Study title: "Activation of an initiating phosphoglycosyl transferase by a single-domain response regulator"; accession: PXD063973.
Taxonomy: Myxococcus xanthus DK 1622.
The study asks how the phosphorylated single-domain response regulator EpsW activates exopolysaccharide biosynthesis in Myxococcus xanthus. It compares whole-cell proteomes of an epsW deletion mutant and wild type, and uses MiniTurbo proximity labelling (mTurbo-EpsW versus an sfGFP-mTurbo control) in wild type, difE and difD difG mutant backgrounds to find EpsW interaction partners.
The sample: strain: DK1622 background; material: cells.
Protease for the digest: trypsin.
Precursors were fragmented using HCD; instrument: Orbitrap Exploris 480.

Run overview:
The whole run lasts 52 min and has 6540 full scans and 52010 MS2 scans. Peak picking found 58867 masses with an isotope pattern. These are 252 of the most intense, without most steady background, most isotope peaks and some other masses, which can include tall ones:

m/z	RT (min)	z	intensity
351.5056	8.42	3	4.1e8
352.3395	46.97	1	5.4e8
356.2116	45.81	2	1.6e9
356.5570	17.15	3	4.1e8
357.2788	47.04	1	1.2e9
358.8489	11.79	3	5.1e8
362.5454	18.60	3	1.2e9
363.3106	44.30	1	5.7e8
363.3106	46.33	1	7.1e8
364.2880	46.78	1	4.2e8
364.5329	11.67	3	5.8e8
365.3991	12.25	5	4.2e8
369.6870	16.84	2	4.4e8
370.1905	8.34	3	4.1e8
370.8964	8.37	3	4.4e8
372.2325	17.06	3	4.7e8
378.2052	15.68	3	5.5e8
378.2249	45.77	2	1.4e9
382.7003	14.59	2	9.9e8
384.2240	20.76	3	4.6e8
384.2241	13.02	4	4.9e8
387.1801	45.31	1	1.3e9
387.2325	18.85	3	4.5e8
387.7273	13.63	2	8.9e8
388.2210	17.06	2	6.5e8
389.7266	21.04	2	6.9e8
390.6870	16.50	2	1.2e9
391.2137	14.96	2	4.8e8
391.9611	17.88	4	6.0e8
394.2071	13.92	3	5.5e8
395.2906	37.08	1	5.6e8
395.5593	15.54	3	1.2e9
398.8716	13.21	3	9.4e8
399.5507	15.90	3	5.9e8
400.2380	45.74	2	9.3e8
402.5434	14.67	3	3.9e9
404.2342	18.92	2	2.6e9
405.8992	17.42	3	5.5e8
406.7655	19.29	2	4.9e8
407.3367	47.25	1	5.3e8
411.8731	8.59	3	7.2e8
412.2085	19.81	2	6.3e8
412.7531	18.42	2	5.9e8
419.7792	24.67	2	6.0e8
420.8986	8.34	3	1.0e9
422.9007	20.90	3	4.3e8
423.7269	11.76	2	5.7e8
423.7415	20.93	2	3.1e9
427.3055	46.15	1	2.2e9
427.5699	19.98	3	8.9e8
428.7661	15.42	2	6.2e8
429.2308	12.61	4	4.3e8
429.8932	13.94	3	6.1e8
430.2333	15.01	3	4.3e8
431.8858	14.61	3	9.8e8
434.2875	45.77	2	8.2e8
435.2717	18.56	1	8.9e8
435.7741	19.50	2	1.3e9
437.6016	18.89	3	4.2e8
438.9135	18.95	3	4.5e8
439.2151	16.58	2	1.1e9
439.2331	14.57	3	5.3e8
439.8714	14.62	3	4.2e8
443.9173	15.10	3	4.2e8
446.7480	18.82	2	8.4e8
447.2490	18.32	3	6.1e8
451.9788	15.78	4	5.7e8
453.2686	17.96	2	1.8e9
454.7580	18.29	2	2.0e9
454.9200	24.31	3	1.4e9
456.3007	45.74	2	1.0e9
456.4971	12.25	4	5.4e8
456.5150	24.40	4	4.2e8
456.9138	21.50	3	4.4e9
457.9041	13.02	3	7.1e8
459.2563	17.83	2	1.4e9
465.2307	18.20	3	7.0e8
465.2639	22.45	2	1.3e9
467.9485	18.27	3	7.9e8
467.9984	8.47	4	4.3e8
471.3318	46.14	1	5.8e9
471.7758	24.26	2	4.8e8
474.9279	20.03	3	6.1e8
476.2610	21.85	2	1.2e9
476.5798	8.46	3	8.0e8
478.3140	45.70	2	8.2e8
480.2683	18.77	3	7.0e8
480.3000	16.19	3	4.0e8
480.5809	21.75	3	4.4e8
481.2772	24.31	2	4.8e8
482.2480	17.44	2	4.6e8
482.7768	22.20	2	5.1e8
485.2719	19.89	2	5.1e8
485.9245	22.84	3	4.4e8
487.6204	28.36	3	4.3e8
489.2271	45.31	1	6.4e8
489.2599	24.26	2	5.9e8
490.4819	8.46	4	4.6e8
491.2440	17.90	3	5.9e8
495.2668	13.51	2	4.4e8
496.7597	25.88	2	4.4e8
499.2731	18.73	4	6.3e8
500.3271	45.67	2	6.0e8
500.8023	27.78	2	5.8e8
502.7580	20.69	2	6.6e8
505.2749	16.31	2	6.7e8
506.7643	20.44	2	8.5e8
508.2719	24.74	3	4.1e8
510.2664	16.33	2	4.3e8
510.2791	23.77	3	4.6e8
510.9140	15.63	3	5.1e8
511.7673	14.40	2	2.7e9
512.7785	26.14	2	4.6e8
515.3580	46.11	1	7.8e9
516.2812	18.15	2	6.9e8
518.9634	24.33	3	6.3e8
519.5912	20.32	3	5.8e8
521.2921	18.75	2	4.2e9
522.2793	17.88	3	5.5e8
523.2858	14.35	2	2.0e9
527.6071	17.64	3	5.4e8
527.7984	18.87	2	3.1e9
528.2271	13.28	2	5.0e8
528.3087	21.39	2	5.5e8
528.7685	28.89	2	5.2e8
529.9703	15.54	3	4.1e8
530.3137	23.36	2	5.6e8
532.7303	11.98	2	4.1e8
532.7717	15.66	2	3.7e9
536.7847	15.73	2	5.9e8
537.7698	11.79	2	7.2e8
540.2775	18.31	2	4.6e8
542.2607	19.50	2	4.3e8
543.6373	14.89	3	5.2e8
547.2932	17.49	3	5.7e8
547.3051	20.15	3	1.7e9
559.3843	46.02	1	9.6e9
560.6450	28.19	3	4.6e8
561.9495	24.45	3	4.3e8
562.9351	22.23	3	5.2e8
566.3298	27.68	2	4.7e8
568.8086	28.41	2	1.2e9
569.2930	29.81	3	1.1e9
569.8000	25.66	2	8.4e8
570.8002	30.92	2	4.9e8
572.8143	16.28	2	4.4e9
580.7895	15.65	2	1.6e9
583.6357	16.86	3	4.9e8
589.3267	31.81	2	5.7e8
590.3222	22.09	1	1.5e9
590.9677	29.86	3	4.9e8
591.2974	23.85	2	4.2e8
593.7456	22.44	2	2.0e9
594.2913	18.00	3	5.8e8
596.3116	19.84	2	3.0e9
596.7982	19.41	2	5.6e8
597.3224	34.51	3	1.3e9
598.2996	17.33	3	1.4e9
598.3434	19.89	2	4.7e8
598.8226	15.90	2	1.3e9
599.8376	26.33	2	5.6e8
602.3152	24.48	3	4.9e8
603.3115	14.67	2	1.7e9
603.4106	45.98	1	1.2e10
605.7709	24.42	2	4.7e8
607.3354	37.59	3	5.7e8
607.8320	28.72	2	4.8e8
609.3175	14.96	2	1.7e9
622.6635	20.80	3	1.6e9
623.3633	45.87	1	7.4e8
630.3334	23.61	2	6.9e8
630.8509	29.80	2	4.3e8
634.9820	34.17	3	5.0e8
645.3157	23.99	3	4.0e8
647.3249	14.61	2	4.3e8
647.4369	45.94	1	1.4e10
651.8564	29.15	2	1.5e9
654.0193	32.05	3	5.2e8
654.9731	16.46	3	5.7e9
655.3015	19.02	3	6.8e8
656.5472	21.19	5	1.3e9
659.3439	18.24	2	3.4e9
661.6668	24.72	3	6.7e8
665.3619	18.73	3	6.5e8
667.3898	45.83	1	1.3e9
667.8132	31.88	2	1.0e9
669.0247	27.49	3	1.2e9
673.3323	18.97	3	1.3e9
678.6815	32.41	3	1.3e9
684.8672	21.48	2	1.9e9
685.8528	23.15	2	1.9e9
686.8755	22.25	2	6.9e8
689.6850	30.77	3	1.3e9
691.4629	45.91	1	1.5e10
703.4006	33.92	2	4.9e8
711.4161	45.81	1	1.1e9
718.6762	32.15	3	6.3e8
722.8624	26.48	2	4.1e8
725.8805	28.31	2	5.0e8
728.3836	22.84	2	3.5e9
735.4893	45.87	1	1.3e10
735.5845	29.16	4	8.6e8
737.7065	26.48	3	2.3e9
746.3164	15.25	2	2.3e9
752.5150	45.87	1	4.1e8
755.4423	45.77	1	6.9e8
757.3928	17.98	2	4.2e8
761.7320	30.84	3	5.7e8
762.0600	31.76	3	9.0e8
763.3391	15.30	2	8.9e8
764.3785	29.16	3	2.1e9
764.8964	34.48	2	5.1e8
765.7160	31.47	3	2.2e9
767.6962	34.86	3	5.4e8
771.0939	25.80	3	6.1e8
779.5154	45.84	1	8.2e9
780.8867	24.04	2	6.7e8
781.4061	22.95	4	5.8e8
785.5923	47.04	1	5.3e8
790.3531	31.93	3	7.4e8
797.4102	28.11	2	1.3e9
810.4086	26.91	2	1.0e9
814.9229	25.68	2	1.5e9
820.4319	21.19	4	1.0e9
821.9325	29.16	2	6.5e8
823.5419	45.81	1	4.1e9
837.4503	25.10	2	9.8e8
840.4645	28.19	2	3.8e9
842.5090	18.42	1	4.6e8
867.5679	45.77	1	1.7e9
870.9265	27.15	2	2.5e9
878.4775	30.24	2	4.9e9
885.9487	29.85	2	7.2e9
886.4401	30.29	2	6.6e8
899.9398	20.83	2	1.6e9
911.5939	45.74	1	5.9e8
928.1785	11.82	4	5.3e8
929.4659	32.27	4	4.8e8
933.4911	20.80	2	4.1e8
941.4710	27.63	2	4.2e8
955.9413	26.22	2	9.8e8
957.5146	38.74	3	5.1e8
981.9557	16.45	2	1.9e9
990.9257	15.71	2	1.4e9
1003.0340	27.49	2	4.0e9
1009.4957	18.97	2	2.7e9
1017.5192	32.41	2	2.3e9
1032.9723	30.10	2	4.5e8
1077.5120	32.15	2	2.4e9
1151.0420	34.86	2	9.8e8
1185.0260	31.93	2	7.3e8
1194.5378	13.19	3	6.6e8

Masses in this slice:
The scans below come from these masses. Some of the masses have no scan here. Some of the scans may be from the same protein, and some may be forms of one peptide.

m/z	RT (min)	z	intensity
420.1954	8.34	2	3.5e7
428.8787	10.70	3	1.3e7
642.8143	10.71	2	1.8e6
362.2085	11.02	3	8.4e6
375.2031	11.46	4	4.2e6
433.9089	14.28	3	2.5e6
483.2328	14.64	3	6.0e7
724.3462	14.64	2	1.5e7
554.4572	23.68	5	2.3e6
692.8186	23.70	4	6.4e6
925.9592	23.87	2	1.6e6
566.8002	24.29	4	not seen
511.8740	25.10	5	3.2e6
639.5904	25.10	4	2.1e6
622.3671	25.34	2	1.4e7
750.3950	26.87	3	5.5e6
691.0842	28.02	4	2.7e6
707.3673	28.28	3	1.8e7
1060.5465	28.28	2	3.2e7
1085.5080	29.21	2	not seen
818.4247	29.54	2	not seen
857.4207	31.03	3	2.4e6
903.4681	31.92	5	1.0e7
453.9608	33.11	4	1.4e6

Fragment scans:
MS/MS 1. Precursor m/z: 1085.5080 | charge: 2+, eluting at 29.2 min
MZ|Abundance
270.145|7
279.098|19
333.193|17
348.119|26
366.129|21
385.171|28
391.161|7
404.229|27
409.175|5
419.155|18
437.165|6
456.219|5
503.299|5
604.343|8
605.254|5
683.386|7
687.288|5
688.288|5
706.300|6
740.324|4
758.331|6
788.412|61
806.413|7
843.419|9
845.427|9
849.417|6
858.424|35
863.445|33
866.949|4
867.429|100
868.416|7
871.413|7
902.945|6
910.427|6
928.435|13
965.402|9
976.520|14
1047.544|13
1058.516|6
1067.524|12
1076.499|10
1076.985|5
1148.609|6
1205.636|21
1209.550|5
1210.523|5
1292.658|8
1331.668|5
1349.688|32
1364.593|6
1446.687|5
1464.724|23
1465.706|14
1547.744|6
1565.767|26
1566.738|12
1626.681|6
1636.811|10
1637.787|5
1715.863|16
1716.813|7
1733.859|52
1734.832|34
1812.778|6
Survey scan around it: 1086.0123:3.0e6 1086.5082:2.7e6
Peptide call: unknown

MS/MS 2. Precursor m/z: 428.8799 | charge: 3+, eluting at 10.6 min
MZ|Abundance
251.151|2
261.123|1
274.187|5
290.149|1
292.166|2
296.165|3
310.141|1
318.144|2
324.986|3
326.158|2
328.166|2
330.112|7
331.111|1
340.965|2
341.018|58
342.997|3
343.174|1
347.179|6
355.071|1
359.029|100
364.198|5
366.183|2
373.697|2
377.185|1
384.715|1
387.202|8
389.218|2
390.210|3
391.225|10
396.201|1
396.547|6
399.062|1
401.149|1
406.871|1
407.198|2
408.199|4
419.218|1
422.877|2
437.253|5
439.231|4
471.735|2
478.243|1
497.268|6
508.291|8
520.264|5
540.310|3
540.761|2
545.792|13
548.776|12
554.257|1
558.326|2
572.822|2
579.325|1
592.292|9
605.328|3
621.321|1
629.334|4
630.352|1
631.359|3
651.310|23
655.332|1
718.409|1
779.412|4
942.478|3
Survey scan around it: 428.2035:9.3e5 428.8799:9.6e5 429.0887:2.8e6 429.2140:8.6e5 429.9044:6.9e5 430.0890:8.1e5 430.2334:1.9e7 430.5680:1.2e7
Peptide call: TSGPYKPDTYR - 0.99
Assigned peaks: y5^2 = 326.158, y8^3 = 347.179, y9^3 = 366.183, y6^2 = 390.210, precursor-H2O^3 = 422.877, y3 = 439.231, y7^2 = 471.735, y8^2 = 520.264, y9^2 = 548.776, y4 = 554.257, y10^2 = 592.292, y5 = 651.310, y6 = 779.412, y7 = 942.478

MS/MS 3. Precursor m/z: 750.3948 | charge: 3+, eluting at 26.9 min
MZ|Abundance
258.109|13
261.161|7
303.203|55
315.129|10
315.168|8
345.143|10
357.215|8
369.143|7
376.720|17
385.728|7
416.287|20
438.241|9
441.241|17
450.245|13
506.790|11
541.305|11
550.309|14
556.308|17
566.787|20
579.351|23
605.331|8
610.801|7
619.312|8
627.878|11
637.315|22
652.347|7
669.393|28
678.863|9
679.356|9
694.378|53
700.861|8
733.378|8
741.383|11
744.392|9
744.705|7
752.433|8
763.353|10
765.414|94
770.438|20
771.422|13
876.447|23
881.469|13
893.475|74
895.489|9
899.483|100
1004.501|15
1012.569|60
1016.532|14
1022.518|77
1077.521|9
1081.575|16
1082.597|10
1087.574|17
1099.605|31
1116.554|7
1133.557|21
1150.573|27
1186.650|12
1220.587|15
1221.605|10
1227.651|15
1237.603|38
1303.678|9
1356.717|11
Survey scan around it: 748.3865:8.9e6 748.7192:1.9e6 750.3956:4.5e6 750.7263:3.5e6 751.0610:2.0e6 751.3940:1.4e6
Peptide call: KLN(deam)AQLTELSQEQADYIGVK - 0.90
Assigned peaks: internal-QE = 258.109, y3 = 303.203, internal-N(deam)AQ = 315.129, internal-SQE = 345.143, b3 = 357.215, b7-H2O^2 = 376.720, b7^2 = 385.728, y4 = 416.287, y8-H2O^2 = 438.241, b8-H2O^2 = 441.241, b8^2 = 450.245, b9^2 = 506.790, b10-H2O^2 = 541.305, b10^2 = 550.309, b5 = 556.308, y10-H2O^2 = 566.787, y5 = 579.351, b11-H2O^2 = 605.331, y11-NH3^2 = 610.801, y11^2 = 619.312, b6 = 669.393, b12^2 = 678.863, y6 = 694.378, precursor-H2O^3 = 744.392, b7-H2O = 752.433, y7 = 765.414, b7 = 770.438, y8-NH3 = 876.447, b8-H2O = 881.469, y8 = 893.475, b8 = 899.483, y18^2 = 1004.501, b9 = 1012.569, y9 = 1022.518, b10-H2O = 1081.575, b10 = 1099.605, y10-NH3 = 1133.557, y10 = 1150.573, y11-NH3 = 1220.587, b11 = 1227.651, y11 = 1237.603, b12 = 1356.717

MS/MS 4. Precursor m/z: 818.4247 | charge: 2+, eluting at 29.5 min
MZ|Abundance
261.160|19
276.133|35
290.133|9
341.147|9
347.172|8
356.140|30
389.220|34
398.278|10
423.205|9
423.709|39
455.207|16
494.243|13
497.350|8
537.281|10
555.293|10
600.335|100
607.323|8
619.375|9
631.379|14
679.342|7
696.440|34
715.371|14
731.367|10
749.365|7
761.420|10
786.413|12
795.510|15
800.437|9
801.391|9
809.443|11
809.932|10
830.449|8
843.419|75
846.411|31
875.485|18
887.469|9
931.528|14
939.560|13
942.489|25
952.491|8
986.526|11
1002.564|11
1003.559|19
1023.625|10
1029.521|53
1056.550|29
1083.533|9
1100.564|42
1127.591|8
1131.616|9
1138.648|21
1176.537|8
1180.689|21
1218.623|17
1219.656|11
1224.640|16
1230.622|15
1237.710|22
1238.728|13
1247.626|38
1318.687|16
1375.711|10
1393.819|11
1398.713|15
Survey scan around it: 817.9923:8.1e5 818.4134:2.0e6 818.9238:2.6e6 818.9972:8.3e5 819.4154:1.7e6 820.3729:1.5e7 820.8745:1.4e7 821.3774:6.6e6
Peptide call: IFQFASVGADPQDLK - 0.99
Assigned peaks: b2 = 261.160, internal-DPQ = 341.147, internal-QFA = 347.172, b3 = 389.220, internal-FQF = 423.205, internal-FQFA = 494.243, y5 = 600.335, b5 = 607.323, y13-H2O^2 = 679.342, y6 = 715.371, y7 = 786.413, y8 = 843.419, y9 = 942.489, y10 = 1029.521, y11-NH3 = 1083.533, y11 = 1100.564, y12-NH3 = 1230.622, y12 = 1247.626

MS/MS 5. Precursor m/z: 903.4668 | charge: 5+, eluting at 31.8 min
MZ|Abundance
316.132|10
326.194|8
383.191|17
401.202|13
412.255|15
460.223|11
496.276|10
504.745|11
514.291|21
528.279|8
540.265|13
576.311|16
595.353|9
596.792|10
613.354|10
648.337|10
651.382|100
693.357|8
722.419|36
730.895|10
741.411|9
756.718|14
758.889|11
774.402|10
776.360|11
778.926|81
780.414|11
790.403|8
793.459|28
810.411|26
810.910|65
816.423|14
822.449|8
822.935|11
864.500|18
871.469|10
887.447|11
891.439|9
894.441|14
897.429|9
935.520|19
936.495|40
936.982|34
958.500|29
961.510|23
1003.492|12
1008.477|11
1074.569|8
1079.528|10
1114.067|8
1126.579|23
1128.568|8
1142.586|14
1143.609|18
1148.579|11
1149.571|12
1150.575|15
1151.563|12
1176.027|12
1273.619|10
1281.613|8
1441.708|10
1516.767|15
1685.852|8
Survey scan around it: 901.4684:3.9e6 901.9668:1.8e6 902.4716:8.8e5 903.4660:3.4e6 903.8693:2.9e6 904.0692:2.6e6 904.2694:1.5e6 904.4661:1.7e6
Peptide call: unassigned

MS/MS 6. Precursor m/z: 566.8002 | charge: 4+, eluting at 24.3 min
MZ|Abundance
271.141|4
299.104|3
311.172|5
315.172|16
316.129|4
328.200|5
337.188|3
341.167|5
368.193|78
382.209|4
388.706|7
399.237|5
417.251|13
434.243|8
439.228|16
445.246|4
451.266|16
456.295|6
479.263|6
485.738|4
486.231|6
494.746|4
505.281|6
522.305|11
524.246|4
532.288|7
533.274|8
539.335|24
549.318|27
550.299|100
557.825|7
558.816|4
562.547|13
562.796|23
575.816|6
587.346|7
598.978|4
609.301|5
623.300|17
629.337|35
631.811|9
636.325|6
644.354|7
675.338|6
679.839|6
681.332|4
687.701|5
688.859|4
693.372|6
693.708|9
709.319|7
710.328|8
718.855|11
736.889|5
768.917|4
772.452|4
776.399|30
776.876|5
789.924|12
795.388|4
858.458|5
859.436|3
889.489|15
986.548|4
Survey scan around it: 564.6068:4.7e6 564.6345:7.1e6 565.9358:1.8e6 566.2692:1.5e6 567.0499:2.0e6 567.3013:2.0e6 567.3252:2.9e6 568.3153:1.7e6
Peptide call: WEEIKPQVDHIIFPDNKR - 0.99
Assigned peaks: y5^2 = 315.172, b2 = 316.129, y6^2 = 388.706, y7^2 = 445.246, internal-DHII = 479.263, y4 = 532.288, precursor-NH3^4 = 562.547, precursor-NH3^4 M+1 = 562.796, b10-NH3^2 = 623.300, y5 = 629.337, b10^2 = 631.811, b11-NH3^2 = 679.839, y17^3 = 693.372, y17^3 M+1 = 693.708, y6 = 776.399, y13^2 = 789.924, y7 = 889.489

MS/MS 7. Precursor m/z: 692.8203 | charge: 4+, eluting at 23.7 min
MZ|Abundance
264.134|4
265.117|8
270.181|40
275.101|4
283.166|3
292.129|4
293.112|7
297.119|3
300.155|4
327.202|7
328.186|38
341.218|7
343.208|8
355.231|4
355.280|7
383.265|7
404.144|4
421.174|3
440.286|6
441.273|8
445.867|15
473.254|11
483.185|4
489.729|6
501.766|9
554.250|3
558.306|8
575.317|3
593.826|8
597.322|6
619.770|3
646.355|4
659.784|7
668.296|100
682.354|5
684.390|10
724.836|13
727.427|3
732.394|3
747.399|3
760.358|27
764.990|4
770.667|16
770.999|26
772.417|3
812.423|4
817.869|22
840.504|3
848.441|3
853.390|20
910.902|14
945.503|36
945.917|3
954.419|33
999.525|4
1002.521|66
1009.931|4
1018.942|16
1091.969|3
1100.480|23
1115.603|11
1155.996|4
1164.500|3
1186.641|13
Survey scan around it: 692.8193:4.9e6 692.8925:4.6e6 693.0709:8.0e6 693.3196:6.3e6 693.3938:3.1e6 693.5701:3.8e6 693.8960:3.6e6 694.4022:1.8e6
Peptide call: DVIIQYESDADALPMEHEDEHRR - 0.99
Assigned peaks: internal-QY-CO = 264.134, internal-YE-CO = 265.117, internal-YE-H2O = 275.101, internal-QY = 292.129, internal-YE = 293.112, internal-DAL = 300.155, b3 = 328.186, internal-IIQ = 355.231, internal-QYE = 421.174, b4 = 441.273, y10^3 = 445.867, y7^2 = 489.729, y8^2 = 554.250, y4 = 597.322, y9^2 = 619.770, y10-NH3^2 = 659.784, y10^2 = 668.296, y11^2 = 724.836, b6 = 732.394, y12^2 = 760.358, y13^2 = 817.869, y14^2 = 853.390, y15^2 = 910.902, y16^2 = 954.419, y17-H2O^2 = 1009.931, y17^2 = 1018.942, y18^2 = 1100.480, y19-NH3^2 = 1155.996, y19^2 = 1164.500
Another precursor seems to contribute: VVAIGPTTASALER, charge 2, m/z 692.89; its peaks: b3 = 270.181, b4 = 383.265, b5 = 440.286, y5 = 575.317, y6 = 646.355, y7 = 747.399, y9 = 945.503, y10 = 1002.521, y11 = 1115.603, y12 = 1186.641

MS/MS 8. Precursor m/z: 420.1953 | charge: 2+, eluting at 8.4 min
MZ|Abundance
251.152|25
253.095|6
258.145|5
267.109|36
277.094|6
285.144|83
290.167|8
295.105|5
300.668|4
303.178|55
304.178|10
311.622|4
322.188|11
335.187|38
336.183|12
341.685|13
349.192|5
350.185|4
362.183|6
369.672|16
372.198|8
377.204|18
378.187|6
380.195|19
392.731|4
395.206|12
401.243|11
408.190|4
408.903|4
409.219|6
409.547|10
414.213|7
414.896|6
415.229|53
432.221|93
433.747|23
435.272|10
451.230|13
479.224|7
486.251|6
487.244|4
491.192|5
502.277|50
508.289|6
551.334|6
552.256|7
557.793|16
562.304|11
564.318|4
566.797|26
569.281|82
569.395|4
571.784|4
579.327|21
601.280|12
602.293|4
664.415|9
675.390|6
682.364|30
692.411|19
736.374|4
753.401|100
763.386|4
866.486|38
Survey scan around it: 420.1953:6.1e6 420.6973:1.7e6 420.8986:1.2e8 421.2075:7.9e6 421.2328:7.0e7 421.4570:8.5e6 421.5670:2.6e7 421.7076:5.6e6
Peptide call: THDHMAK - 0.75; alternatively another sequence or form - 0.25
Assigned peaks: b5^2 = 311.622, y3 = 349.192, y6^2 = 369.672, y4 = 486.251, y5 = 601.280

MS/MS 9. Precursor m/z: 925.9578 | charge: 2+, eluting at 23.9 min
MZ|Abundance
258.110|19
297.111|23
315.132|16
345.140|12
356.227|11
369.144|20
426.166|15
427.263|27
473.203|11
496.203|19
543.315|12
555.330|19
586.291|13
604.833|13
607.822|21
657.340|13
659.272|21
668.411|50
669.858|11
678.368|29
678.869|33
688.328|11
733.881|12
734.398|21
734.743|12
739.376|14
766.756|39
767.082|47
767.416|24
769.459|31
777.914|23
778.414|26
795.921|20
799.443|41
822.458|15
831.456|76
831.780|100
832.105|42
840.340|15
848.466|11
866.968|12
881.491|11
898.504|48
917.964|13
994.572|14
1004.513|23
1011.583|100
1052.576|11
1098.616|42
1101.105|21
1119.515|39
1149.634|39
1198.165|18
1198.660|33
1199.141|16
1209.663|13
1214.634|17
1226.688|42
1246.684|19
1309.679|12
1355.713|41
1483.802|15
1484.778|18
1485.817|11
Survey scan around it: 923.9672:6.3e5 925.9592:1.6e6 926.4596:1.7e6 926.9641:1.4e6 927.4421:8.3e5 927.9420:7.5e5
Peptide call: KLNAQLTELSQEQADY - 0.99
Assigned peaks: y2 = 297.111, internal-QAD = 315.132, internal-SQE = 345.140, b3 = 356.227, b4 = 427.263, internal-SQEQ = 473.203, y4 = 496.203, b5 = 555.330, b11-H2O^2 = 604.833, b6 = 668.411, b12-NH3^2 = 669.858, b12^2 = 678.368, b12^2 M+1 = 678.869, b13-NH3^2 = 733.881, b7 = 769.459, b14^2 = 777.914, b14^2 M+1 = 778.414, y7 = 840.340, b8 = 898.504, b9-NH3 = 994.572, b9 = 1011.583, b10 = 1098.616, b11-NH3 = 1209.663, b11 = 1226.688, b12 = 1355.713, b13 = 1483.802

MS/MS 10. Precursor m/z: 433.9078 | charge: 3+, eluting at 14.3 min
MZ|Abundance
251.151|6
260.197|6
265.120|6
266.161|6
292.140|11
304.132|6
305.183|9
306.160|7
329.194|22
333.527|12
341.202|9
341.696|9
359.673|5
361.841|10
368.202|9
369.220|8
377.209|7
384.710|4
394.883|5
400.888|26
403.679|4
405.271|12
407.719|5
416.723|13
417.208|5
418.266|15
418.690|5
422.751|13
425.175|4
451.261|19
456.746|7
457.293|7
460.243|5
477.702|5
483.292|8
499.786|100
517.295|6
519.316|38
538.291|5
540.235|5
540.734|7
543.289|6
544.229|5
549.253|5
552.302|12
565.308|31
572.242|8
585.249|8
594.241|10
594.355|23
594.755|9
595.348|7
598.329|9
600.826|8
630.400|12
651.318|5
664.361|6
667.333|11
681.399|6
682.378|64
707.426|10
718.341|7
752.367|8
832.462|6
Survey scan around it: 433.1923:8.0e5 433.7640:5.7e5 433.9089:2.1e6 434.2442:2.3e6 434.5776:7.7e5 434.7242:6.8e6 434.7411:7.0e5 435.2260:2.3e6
Peptide call: VPALSPHTQPPR - 0.90
Assigned peaks: y6^2 = 368.202, y3 = 369.220, y11^3 = 400.888, y7-H2O^2 = 407.719, y7^2 = 416.723, y8^2 = 460.243, y10-H2O^2 = 543.289, y10^2 = 552.302, y5 = 598.329, y11^2 = 600.826
Another precursor seems to contribute: DAYTLSAK, charge 2, m/z 434.72; its peaks: y3 = 305.183, y4 = 418.266, y5 = 519.316, y6 = 682.378

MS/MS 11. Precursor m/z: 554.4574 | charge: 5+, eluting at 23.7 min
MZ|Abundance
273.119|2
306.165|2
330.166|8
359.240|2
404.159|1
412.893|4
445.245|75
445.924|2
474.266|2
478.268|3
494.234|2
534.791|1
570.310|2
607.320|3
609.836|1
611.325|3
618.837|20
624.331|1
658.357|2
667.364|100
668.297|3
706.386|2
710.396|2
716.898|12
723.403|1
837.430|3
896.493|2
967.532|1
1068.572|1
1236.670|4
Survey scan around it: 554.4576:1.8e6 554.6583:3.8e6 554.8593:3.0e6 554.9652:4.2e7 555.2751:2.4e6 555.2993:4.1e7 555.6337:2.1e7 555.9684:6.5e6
Peptide call: DVIIQYESDADALPMEHEDEHRR - 0.60; alternatively another sequence or form - 0.40
Assigned peaks: y10^2 = 668.297
Another precursor seems to contribute: TEVPPATASVVHDLAR, charge 3, m/z 554.96; its peaks: b3 = 330.166, y3 = 359.240, y4 = 474.266, y5 = 611.325, y6 = 710.396, y8 = 896.493, y9 = 967.532, y12 = 1236.670

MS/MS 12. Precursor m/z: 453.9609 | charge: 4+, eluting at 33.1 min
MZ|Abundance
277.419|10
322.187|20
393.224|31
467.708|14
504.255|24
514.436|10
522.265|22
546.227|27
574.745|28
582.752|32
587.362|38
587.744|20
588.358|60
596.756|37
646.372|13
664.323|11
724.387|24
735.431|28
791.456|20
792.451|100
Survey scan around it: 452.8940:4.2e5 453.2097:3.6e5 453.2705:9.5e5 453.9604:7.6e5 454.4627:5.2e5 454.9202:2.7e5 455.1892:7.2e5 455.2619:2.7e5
Peptide call: no confident match

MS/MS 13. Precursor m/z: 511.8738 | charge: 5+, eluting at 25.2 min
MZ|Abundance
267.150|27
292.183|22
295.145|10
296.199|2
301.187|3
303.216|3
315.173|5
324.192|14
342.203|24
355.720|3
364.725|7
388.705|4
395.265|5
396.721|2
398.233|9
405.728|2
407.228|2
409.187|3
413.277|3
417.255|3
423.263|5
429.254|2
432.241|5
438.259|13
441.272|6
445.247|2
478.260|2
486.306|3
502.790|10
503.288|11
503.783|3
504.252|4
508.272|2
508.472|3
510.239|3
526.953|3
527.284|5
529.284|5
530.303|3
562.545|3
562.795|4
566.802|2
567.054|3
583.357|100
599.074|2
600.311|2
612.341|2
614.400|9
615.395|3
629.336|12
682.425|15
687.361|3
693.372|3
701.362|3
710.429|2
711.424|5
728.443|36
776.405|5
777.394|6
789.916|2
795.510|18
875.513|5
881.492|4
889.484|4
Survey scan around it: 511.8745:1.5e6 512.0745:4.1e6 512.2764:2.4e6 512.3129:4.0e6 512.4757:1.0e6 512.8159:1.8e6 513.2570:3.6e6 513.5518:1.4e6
Relative to scan 6, the neutral mass is about 291.16 Da heavier. Recurring here: that scan's y5, y5^2, y6, y6^2, y7, y7^2, y13^2 and y17^3. Shifted by that mass, divided by the ion's charge: scan 6's b10^2 to 777.394 (b12^2 here).
Peptide call: YKWEEIKPQVDHIIFPDNKR - 0.90
Assigned peaks: b4-H2O^2 = 295.145, y2 = 303.216, y5^2 = 315.173, y6^2 = 388.705, y3 = 417.255, y7^2 = 445.247, precursor-H2O^5 = 508.272, precursor-NH3^5 = 508.472, y13^3 = 526.953, y13^3 M+1 = 527.284, y5 = 629.336, y17^3 = 693.372, y6 = 776.405, b12^2 = 777.394, y13^2 = 789.916, y7 = 889.484
Another precursor seems to contribute: EVLVPPTLR, charge 2, m/z 512.31; its peaks: b3 = 342.203, b4 = 441.272, y4 = 486.306, y5 = 583.357, y6 = 682.425, y7 = 795.510

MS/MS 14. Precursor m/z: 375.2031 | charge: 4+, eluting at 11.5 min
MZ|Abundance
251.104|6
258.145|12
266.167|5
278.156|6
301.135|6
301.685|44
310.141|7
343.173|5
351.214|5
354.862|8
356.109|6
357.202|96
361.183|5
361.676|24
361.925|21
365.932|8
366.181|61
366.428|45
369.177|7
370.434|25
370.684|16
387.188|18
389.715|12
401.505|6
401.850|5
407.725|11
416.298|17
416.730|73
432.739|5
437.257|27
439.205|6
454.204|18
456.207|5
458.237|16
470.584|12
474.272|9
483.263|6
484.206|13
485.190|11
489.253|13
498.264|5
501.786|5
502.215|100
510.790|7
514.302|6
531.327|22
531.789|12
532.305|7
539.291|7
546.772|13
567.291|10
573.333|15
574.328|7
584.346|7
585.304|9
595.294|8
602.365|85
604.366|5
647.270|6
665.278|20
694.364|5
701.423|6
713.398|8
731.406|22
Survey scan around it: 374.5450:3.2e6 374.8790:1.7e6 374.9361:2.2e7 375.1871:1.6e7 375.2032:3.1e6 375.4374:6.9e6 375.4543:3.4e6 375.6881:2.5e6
Peptide call: AQVHPTAVVHPDAR - 0.90
Assigned peaks: y3-H2O = 343.173, y10^3 = 354.862, y3 = 361.183, y8^2 = 432.739, y4 = 458.237, y9^2 = 483.263, y10^2 = 531.789, y5 = 595.294, y6 = 694.364
Another precursor seems to contribute: KEEDYTEADRLK, charge 4, m/z 374.94; its peaks: b2 = 258.145, b3 = 387.188, y3 = 416.298, b4 = 502.215, y4 = 531.327, y5 = 602.365, b5 = 665.278, y6 = 731.406

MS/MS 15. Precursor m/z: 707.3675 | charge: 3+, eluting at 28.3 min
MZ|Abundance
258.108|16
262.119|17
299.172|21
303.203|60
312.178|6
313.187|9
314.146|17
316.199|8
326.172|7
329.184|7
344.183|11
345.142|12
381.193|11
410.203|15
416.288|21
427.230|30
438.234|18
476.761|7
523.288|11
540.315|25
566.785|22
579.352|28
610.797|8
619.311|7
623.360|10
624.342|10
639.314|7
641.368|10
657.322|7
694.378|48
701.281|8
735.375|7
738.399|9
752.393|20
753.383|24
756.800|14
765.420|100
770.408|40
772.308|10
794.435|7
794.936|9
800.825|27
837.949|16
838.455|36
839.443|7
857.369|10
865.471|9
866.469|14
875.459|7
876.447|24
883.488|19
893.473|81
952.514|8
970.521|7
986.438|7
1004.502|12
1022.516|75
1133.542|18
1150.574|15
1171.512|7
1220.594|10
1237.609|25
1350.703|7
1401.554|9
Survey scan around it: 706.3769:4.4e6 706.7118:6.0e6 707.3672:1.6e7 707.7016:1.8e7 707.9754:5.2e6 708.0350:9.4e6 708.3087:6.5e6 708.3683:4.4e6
Relative to scan 3, this peptide measures about 129.08 Da lighter. Recurring here: that scan's y5, y6, y7, y8, y9, y10, y11 and y11^2. Moved by the same mass: scan 3's b5 to 427.230 (b4 here), b6 to 540.315 (b5 here), b7 to 641.368 (b6 here), b8 to 770.408 (b7 here), b9 to 883.488 (b8 here).
Peptide call: LNAQLTELSQEQADYIGVK - 0.99
Assigned peaks: internal-QE = 258.108, b3 = 299.172, y3 = 303.203, internal-AQL = 313.187, internal-NAQ = 314.146, internal-LTE-H2O = 326.172, internal-LSQ = 329.184, internal-LTE = 344.183, internal-SQE = 345.142, b4-NH3 = 410.203, y4 = 416.288, b4 = 427.230, y8-H2O^2 = 438.234, b5-NH3 = 523.288, b5 = 540.315, y10-H2O^2 = 566.785, y5 = 579.352, y11-NH3^2 = 610.797, y11^2 = 619.311, b6-NH3 = 624.342, b6 = 641.368, y6 = 694.378, b7-H2O = 752.393, b7-NH3 = 753.383, y7 = 765.420, b7 = 770.408, b8-H2O = 865.471, b8-NH3 = 866.469, y8-H2O = 875.459, y8-NH3 = 876.447, b8 = 883.488, y8 = 893.473, b9-H2O = 952.514, b9 = 970.521, y9-H2O = 1004.502, y9 = 1022.516, y10-NH3 = 1133.542, y10 = 1150.574, y11 = 1237.609, y12 = 1350.703

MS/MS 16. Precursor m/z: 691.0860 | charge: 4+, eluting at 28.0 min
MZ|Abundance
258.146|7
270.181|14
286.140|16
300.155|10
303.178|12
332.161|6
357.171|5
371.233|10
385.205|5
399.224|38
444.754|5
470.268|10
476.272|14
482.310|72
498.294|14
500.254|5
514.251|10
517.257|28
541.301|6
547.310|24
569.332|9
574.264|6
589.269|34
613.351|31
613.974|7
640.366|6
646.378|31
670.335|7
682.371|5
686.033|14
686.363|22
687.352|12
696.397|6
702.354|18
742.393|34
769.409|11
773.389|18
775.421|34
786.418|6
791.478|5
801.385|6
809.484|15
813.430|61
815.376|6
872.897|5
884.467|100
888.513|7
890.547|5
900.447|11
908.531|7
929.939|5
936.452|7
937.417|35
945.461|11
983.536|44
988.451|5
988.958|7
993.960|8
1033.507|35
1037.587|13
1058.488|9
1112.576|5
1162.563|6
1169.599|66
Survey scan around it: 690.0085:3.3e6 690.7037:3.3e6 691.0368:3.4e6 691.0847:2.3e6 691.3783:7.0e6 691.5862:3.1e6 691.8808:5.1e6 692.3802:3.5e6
Peptide call: MKDQAIVC(cam)NIGHFDN(deam)EIEVASLEK - 0.60; alternatively MKDQAIVC(cam)N(deam)IGHFDNEIEVASLEK - 0.25; alternatively another sequence or form - 0.15
These differ only in where the modification sits.
Assigned peaks for the leading candidate: y2-H2O = 258.146, internal-EVA = 300.155, y3-H2O = 371.233, b7-NH3^2 = 385.205, y8^2 = 444.754, y4 = 476.272, y5 = 547.310, b5 = 574.264, y6 = 646.378, b6 = 687.352, y7 = 775.421, b7 = 786.418, b14^2 = 815.376, b15^2 = 872.897, y8 = 888.513, b16^2 = 937.417, y17^2 = 988.451, y17^2 M+1 = 988.958, b17^2 = 993.960, b18^2 = 1058.488

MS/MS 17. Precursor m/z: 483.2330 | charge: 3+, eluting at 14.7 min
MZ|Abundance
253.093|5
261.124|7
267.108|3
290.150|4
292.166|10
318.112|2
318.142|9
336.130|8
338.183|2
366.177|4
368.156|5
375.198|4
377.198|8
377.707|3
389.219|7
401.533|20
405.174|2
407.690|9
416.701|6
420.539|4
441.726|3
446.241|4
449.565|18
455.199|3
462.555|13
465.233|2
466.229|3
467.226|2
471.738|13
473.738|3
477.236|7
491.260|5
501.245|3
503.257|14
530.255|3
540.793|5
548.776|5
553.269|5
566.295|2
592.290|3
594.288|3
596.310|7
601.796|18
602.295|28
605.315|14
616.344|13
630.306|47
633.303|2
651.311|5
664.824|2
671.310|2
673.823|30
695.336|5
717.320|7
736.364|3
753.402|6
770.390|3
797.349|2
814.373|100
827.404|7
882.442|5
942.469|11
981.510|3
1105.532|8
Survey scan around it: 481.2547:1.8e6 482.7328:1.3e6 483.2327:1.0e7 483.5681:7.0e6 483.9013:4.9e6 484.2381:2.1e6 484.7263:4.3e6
Against scan 2, the neutral mass is about 163.06 Da heavier. Moved by the same mass, divided by the ion's charge: that scan's y3 to 602.295 (y4 here), y4 to 717.320 (y5 here), y5 to 814.373 (y6 here), y5^2 to 407.690 (y6^2 here), y6 to 942.469 (y7 here).
Peptide call: TSGPYKPDTYRY - 0.99
Assigned peaks: internal-PY = 261.124, internal-YK = 292.166, internal-GPY = 318.142, y2 = 338.183, internal-PYK = 389.219, y9^3 = 401.533, internal-SGPY = 405.174, y6^2 = 407.690, y10^3 = 420.539, internal-GPYK = 446.241, y7^2 = 471.738, y3 = 501.245, y8^2 = 553.269, y9^2 = 601.796, y4 = 602.295, y10^2 = 630.306, internal-PDTYR = 633.303, y11^2 = 673.823, y5 = 717.320, y6-NH3 = 797.349, y6 = 814.373, y7 = 942.469, y8 = 1105.532

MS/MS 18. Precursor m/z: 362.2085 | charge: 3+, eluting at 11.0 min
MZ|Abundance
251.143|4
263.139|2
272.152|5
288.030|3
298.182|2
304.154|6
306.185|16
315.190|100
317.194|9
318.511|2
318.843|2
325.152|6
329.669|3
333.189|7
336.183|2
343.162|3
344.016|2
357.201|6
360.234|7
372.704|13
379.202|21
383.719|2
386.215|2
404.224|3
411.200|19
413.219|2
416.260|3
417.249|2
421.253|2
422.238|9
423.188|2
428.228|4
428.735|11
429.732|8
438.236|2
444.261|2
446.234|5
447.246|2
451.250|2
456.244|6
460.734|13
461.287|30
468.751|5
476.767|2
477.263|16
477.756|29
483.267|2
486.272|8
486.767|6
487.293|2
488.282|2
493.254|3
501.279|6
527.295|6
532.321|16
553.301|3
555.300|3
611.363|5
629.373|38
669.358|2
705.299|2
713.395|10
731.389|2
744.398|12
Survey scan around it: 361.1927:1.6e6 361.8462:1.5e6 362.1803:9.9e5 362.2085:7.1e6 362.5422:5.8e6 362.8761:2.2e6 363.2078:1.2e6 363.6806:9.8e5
Peptide call: LQVDPATGRK - 0.99
Assigned peaks: y6-H2O^2 = 306.185, y6^2 = 315.190, internal-QVD = 343.162, y3 = 360.234, y7^2 = 372.704, internal-ATGR = 386.215, y8^2 = 422.238, b4-H2O = 438.236, y4-NH3 = 444.261, b4 = 456.244, y4 = 461.287, y9-H2O^2 = 477.263, y9-NH3^2 = 477.756, internal-PATGR = 483.267, y9^2 = 486.272, y5 = 532.321, b5 = 553.301, y6-H2O = 611.363, y6 = 629.373, y7 = 744.398

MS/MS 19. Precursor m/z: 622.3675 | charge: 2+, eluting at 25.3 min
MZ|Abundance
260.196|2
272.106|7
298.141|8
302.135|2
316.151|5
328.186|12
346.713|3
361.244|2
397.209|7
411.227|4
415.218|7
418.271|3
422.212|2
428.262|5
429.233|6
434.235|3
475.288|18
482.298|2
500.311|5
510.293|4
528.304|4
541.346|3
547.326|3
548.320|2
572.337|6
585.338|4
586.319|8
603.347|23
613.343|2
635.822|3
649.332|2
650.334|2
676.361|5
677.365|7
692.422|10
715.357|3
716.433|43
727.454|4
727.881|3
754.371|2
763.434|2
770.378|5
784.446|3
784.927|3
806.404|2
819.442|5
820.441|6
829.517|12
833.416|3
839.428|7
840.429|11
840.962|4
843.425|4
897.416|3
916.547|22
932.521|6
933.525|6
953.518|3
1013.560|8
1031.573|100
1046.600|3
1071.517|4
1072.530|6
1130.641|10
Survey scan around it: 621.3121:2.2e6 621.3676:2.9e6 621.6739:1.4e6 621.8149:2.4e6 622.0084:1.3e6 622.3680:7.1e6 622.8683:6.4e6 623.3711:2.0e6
Peptide call: LVDSLIQGGTLK - 0.99
Assigned peaks: y2 = 260.196, internal-DSL-H2O = 298.141, internal-VDS = 302.135, internal-DSL = 316.151, b3 = 328.186, y3 = 361.244, b4-H2O = 397.209, b4 = 415.218, y4 = 418.271, internal-DSLI = 429.233, y5 = 475.288, a5 = 500.311, b5-H2O = 510.293, b5 = 528.304, y6-H2O = 585.338, y6-NH3 = 586.319, y6 = 603.347, y7 = 716.433, y8 = 829.517, y9 = 916.547, y10-H2O = 1013.560, y10 = 1031.573, y11 = 1130.641

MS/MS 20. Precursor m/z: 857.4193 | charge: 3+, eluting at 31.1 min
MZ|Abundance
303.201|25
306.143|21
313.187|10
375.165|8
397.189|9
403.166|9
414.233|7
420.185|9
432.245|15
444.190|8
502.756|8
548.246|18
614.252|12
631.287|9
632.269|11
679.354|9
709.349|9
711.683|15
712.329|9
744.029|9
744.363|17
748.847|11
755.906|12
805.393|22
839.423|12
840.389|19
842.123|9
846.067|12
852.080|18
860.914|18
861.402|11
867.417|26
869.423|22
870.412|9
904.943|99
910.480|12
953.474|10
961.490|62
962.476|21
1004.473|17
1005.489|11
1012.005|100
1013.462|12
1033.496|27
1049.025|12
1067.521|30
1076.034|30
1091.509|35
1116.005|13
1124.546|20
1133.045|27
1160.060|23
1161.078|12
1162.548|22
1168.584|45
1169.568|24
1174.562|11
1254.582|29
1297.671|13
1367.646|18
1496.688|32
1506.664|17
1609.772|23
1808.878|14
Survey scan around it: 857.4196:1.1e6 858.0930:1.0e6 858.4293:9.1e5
Peptide call: SFANQTIAQIELYSHSANYEVGK - 0.99
Assigned peaks: y3 = 303.201, b3 = 306.143, internal-IAQ = 313.187, b4-NH3 = 403.166, y4-H2O = 414.233, b4 = 420.185, y4 = 432.245, b5 = 548.246, b6-H2O = 631.287, b6-NH3 = 632.269, y6 = 709.349, b7-H2O = 744.363, y13^2 = 748.847, y14^2 = 805.393, y15-NH3^2 = 860.914, y8 = 867.417, y15^2 = 869.423, y16^2 = 904.943, y9 = 1004.473, y18^2 = 1012.005, y19-NH3^2 = 1067.521, y19^2 = 1076.034, y10 = 1091.509, y20-NH3^2 = 1124.546, y20^2 = 1133.045, y21-NH3^2 = 1160.060, y21^2 = 1168.584, y11 = 1254.582, y12 = 1367.646, y13 = 1496.688, y14 = 1609.772, y16 = 1808.878

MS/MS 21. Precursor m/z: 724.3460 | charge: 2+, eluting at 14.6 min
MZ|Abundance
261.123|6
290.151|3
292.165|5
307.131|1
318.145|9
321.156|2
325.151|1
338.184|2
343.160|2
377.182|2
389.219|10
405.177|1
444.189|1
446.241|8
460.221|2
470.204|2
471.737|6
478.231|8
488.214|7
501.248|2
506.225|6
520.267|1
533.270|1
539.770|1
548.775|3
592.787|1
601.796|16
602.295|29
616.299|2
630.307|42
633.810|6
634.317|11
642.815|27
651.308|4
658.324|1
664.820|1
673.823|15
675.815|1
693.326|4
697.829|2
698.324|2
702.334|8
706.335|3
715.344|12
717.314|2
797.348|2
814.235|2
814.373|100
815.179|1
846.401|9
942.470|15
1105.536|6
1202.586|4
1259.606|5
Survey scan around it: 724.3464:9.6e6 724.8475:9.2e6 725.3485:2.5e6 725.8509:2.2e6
The same neutral mass as scan 17, at another charge and at about the same time. The peaks in common include that scan's y5, y6, y7, y7^2, y8, y9^2, y10^2 and y11^2.
Peptide call: TSGPYKPDTYRY - 0.99
Assigned peaks: internal-PY = 261.123, internal-YK = 292.165, internal-GPY = 318.145, y2-NH3 = 321.156, b4-H2O = 325.151, y2 = 338.184, b4 = 343.160, internal-PYK = 389.219, internal-SGPY = 405.177, internal-GPYK = 446.241, y7^2 = 471.737, a5 = 478.231, b5-H2O = 488.214, y3 = 501.248, b5 = 506.225, y9-H2O^2 = 592.787, y9^2 = 601.796, y4 = 602.295, y10^2 = 630.307, b11^2 = 633.810, b6 = 634.317, y11-H2O^2 = 664.820, y11^2 = 673.823, precursor-H2O^2 = 715.344, y5 = 717.314, y6-NH3 = 797.348, y6 = 814.373, b8 = 846.401, y7 = 942.470, y8 = 1105.536, y9 = 1202.586, y10 = 1259.606

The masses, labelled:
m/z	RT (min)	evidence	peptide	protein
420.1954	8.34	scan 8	THDHMAK (uncertain)	ahcY, if the peptide is right
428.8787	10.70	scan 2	TSGPYKPDTYR	ahcY
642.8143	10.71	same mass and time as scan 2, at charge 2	TSGPYKPDTYR	ahcY
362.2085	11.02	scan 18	LQVDPATGRK	FtsH ternary system domain-containing protein (Q1D8B5)
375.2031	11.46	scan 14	AQVHPTAVVHPDAR	lpxA
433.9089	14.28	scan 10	VPALSPHTQPPR	Monooxygenase subunit (Q1D7P8)
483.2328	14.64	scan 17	TSGPYKPDTYRY	ahcY
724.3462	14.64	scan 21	TSGPYKPDTYRY	ahcY
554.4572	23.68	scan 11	DVIIQYESDADALPMEHEDEHRR (uncertain)	FtsH ternary system domain-containing protein (Q1D8B5), if the peptide is right
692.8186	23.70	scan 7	DVIIQYESDADALPMEHEDEHRR	FtsH ternary system domain-containing protein (Q1D8B5)
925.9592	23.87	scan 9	KLNAQLTELSQEQADY	ahcY
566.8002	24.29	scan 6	WEEIKPQVDHIIFPDNKR	ahcY
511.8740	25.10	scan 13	YKWEEIKPQVDHIIFPDNKR	ahcY
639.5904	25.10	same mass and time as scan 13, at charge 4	YKWEEIKPQVDHIIFPDNKR	ahcY
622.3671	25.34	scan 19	LVDSLIQGGTLK	FtsH ternary system domain-containing protein (Q1D8B5)
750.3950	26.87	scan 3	KLN(deam)AQLTELSQEQADYIGVK	ahcY
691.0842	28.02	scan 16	MKDQAIVC(cam)NIGHFDN(deam)EIEVASLEK (site uncertain)	ahcY
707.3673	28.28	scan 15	LNAQLTELSQEQADYIGVK	ahcY
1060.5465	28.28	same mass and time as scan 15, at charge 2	LNAQLTELSQEQADYIGVK	ahcY
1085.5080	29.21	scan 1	unlabelled	-
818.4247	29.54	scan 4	IFQFASVGADPQDLK	lpxA
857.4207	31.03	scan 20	SFANQTIAQIELYSHSANYEVGK	ahcY
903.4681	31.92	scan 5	unlabelled	-
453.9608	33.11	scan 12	unlabelled	-

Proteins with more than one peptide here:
- Scans 2, 3, 6, 9, 13, 15, 16, 17, 20 and 21: 9 peptides of Adenosylhomocysteinase (ahcY, Q1CY84). These scans cover residues 335-378, 404-426 and 445-476 of its 476 residues. Scan 8 may belong here too.
- Scans 4 and 14: 2 peptides of Acyl-[acyl-carrier-protein]--UDP-N-acetylglucosamine O-acyltransferase (lpxA, Q1D387). These scans cover residues 2-15 and 58-72 of its 258 residues.
- Scans 7, 18 and 19: 3 peptides of FtsH ternary system domain-containing protein (MXAN_2897, Q1D8B5). These scans cover residues 8-52 of its 88 residues. Scan 11 may belong here too.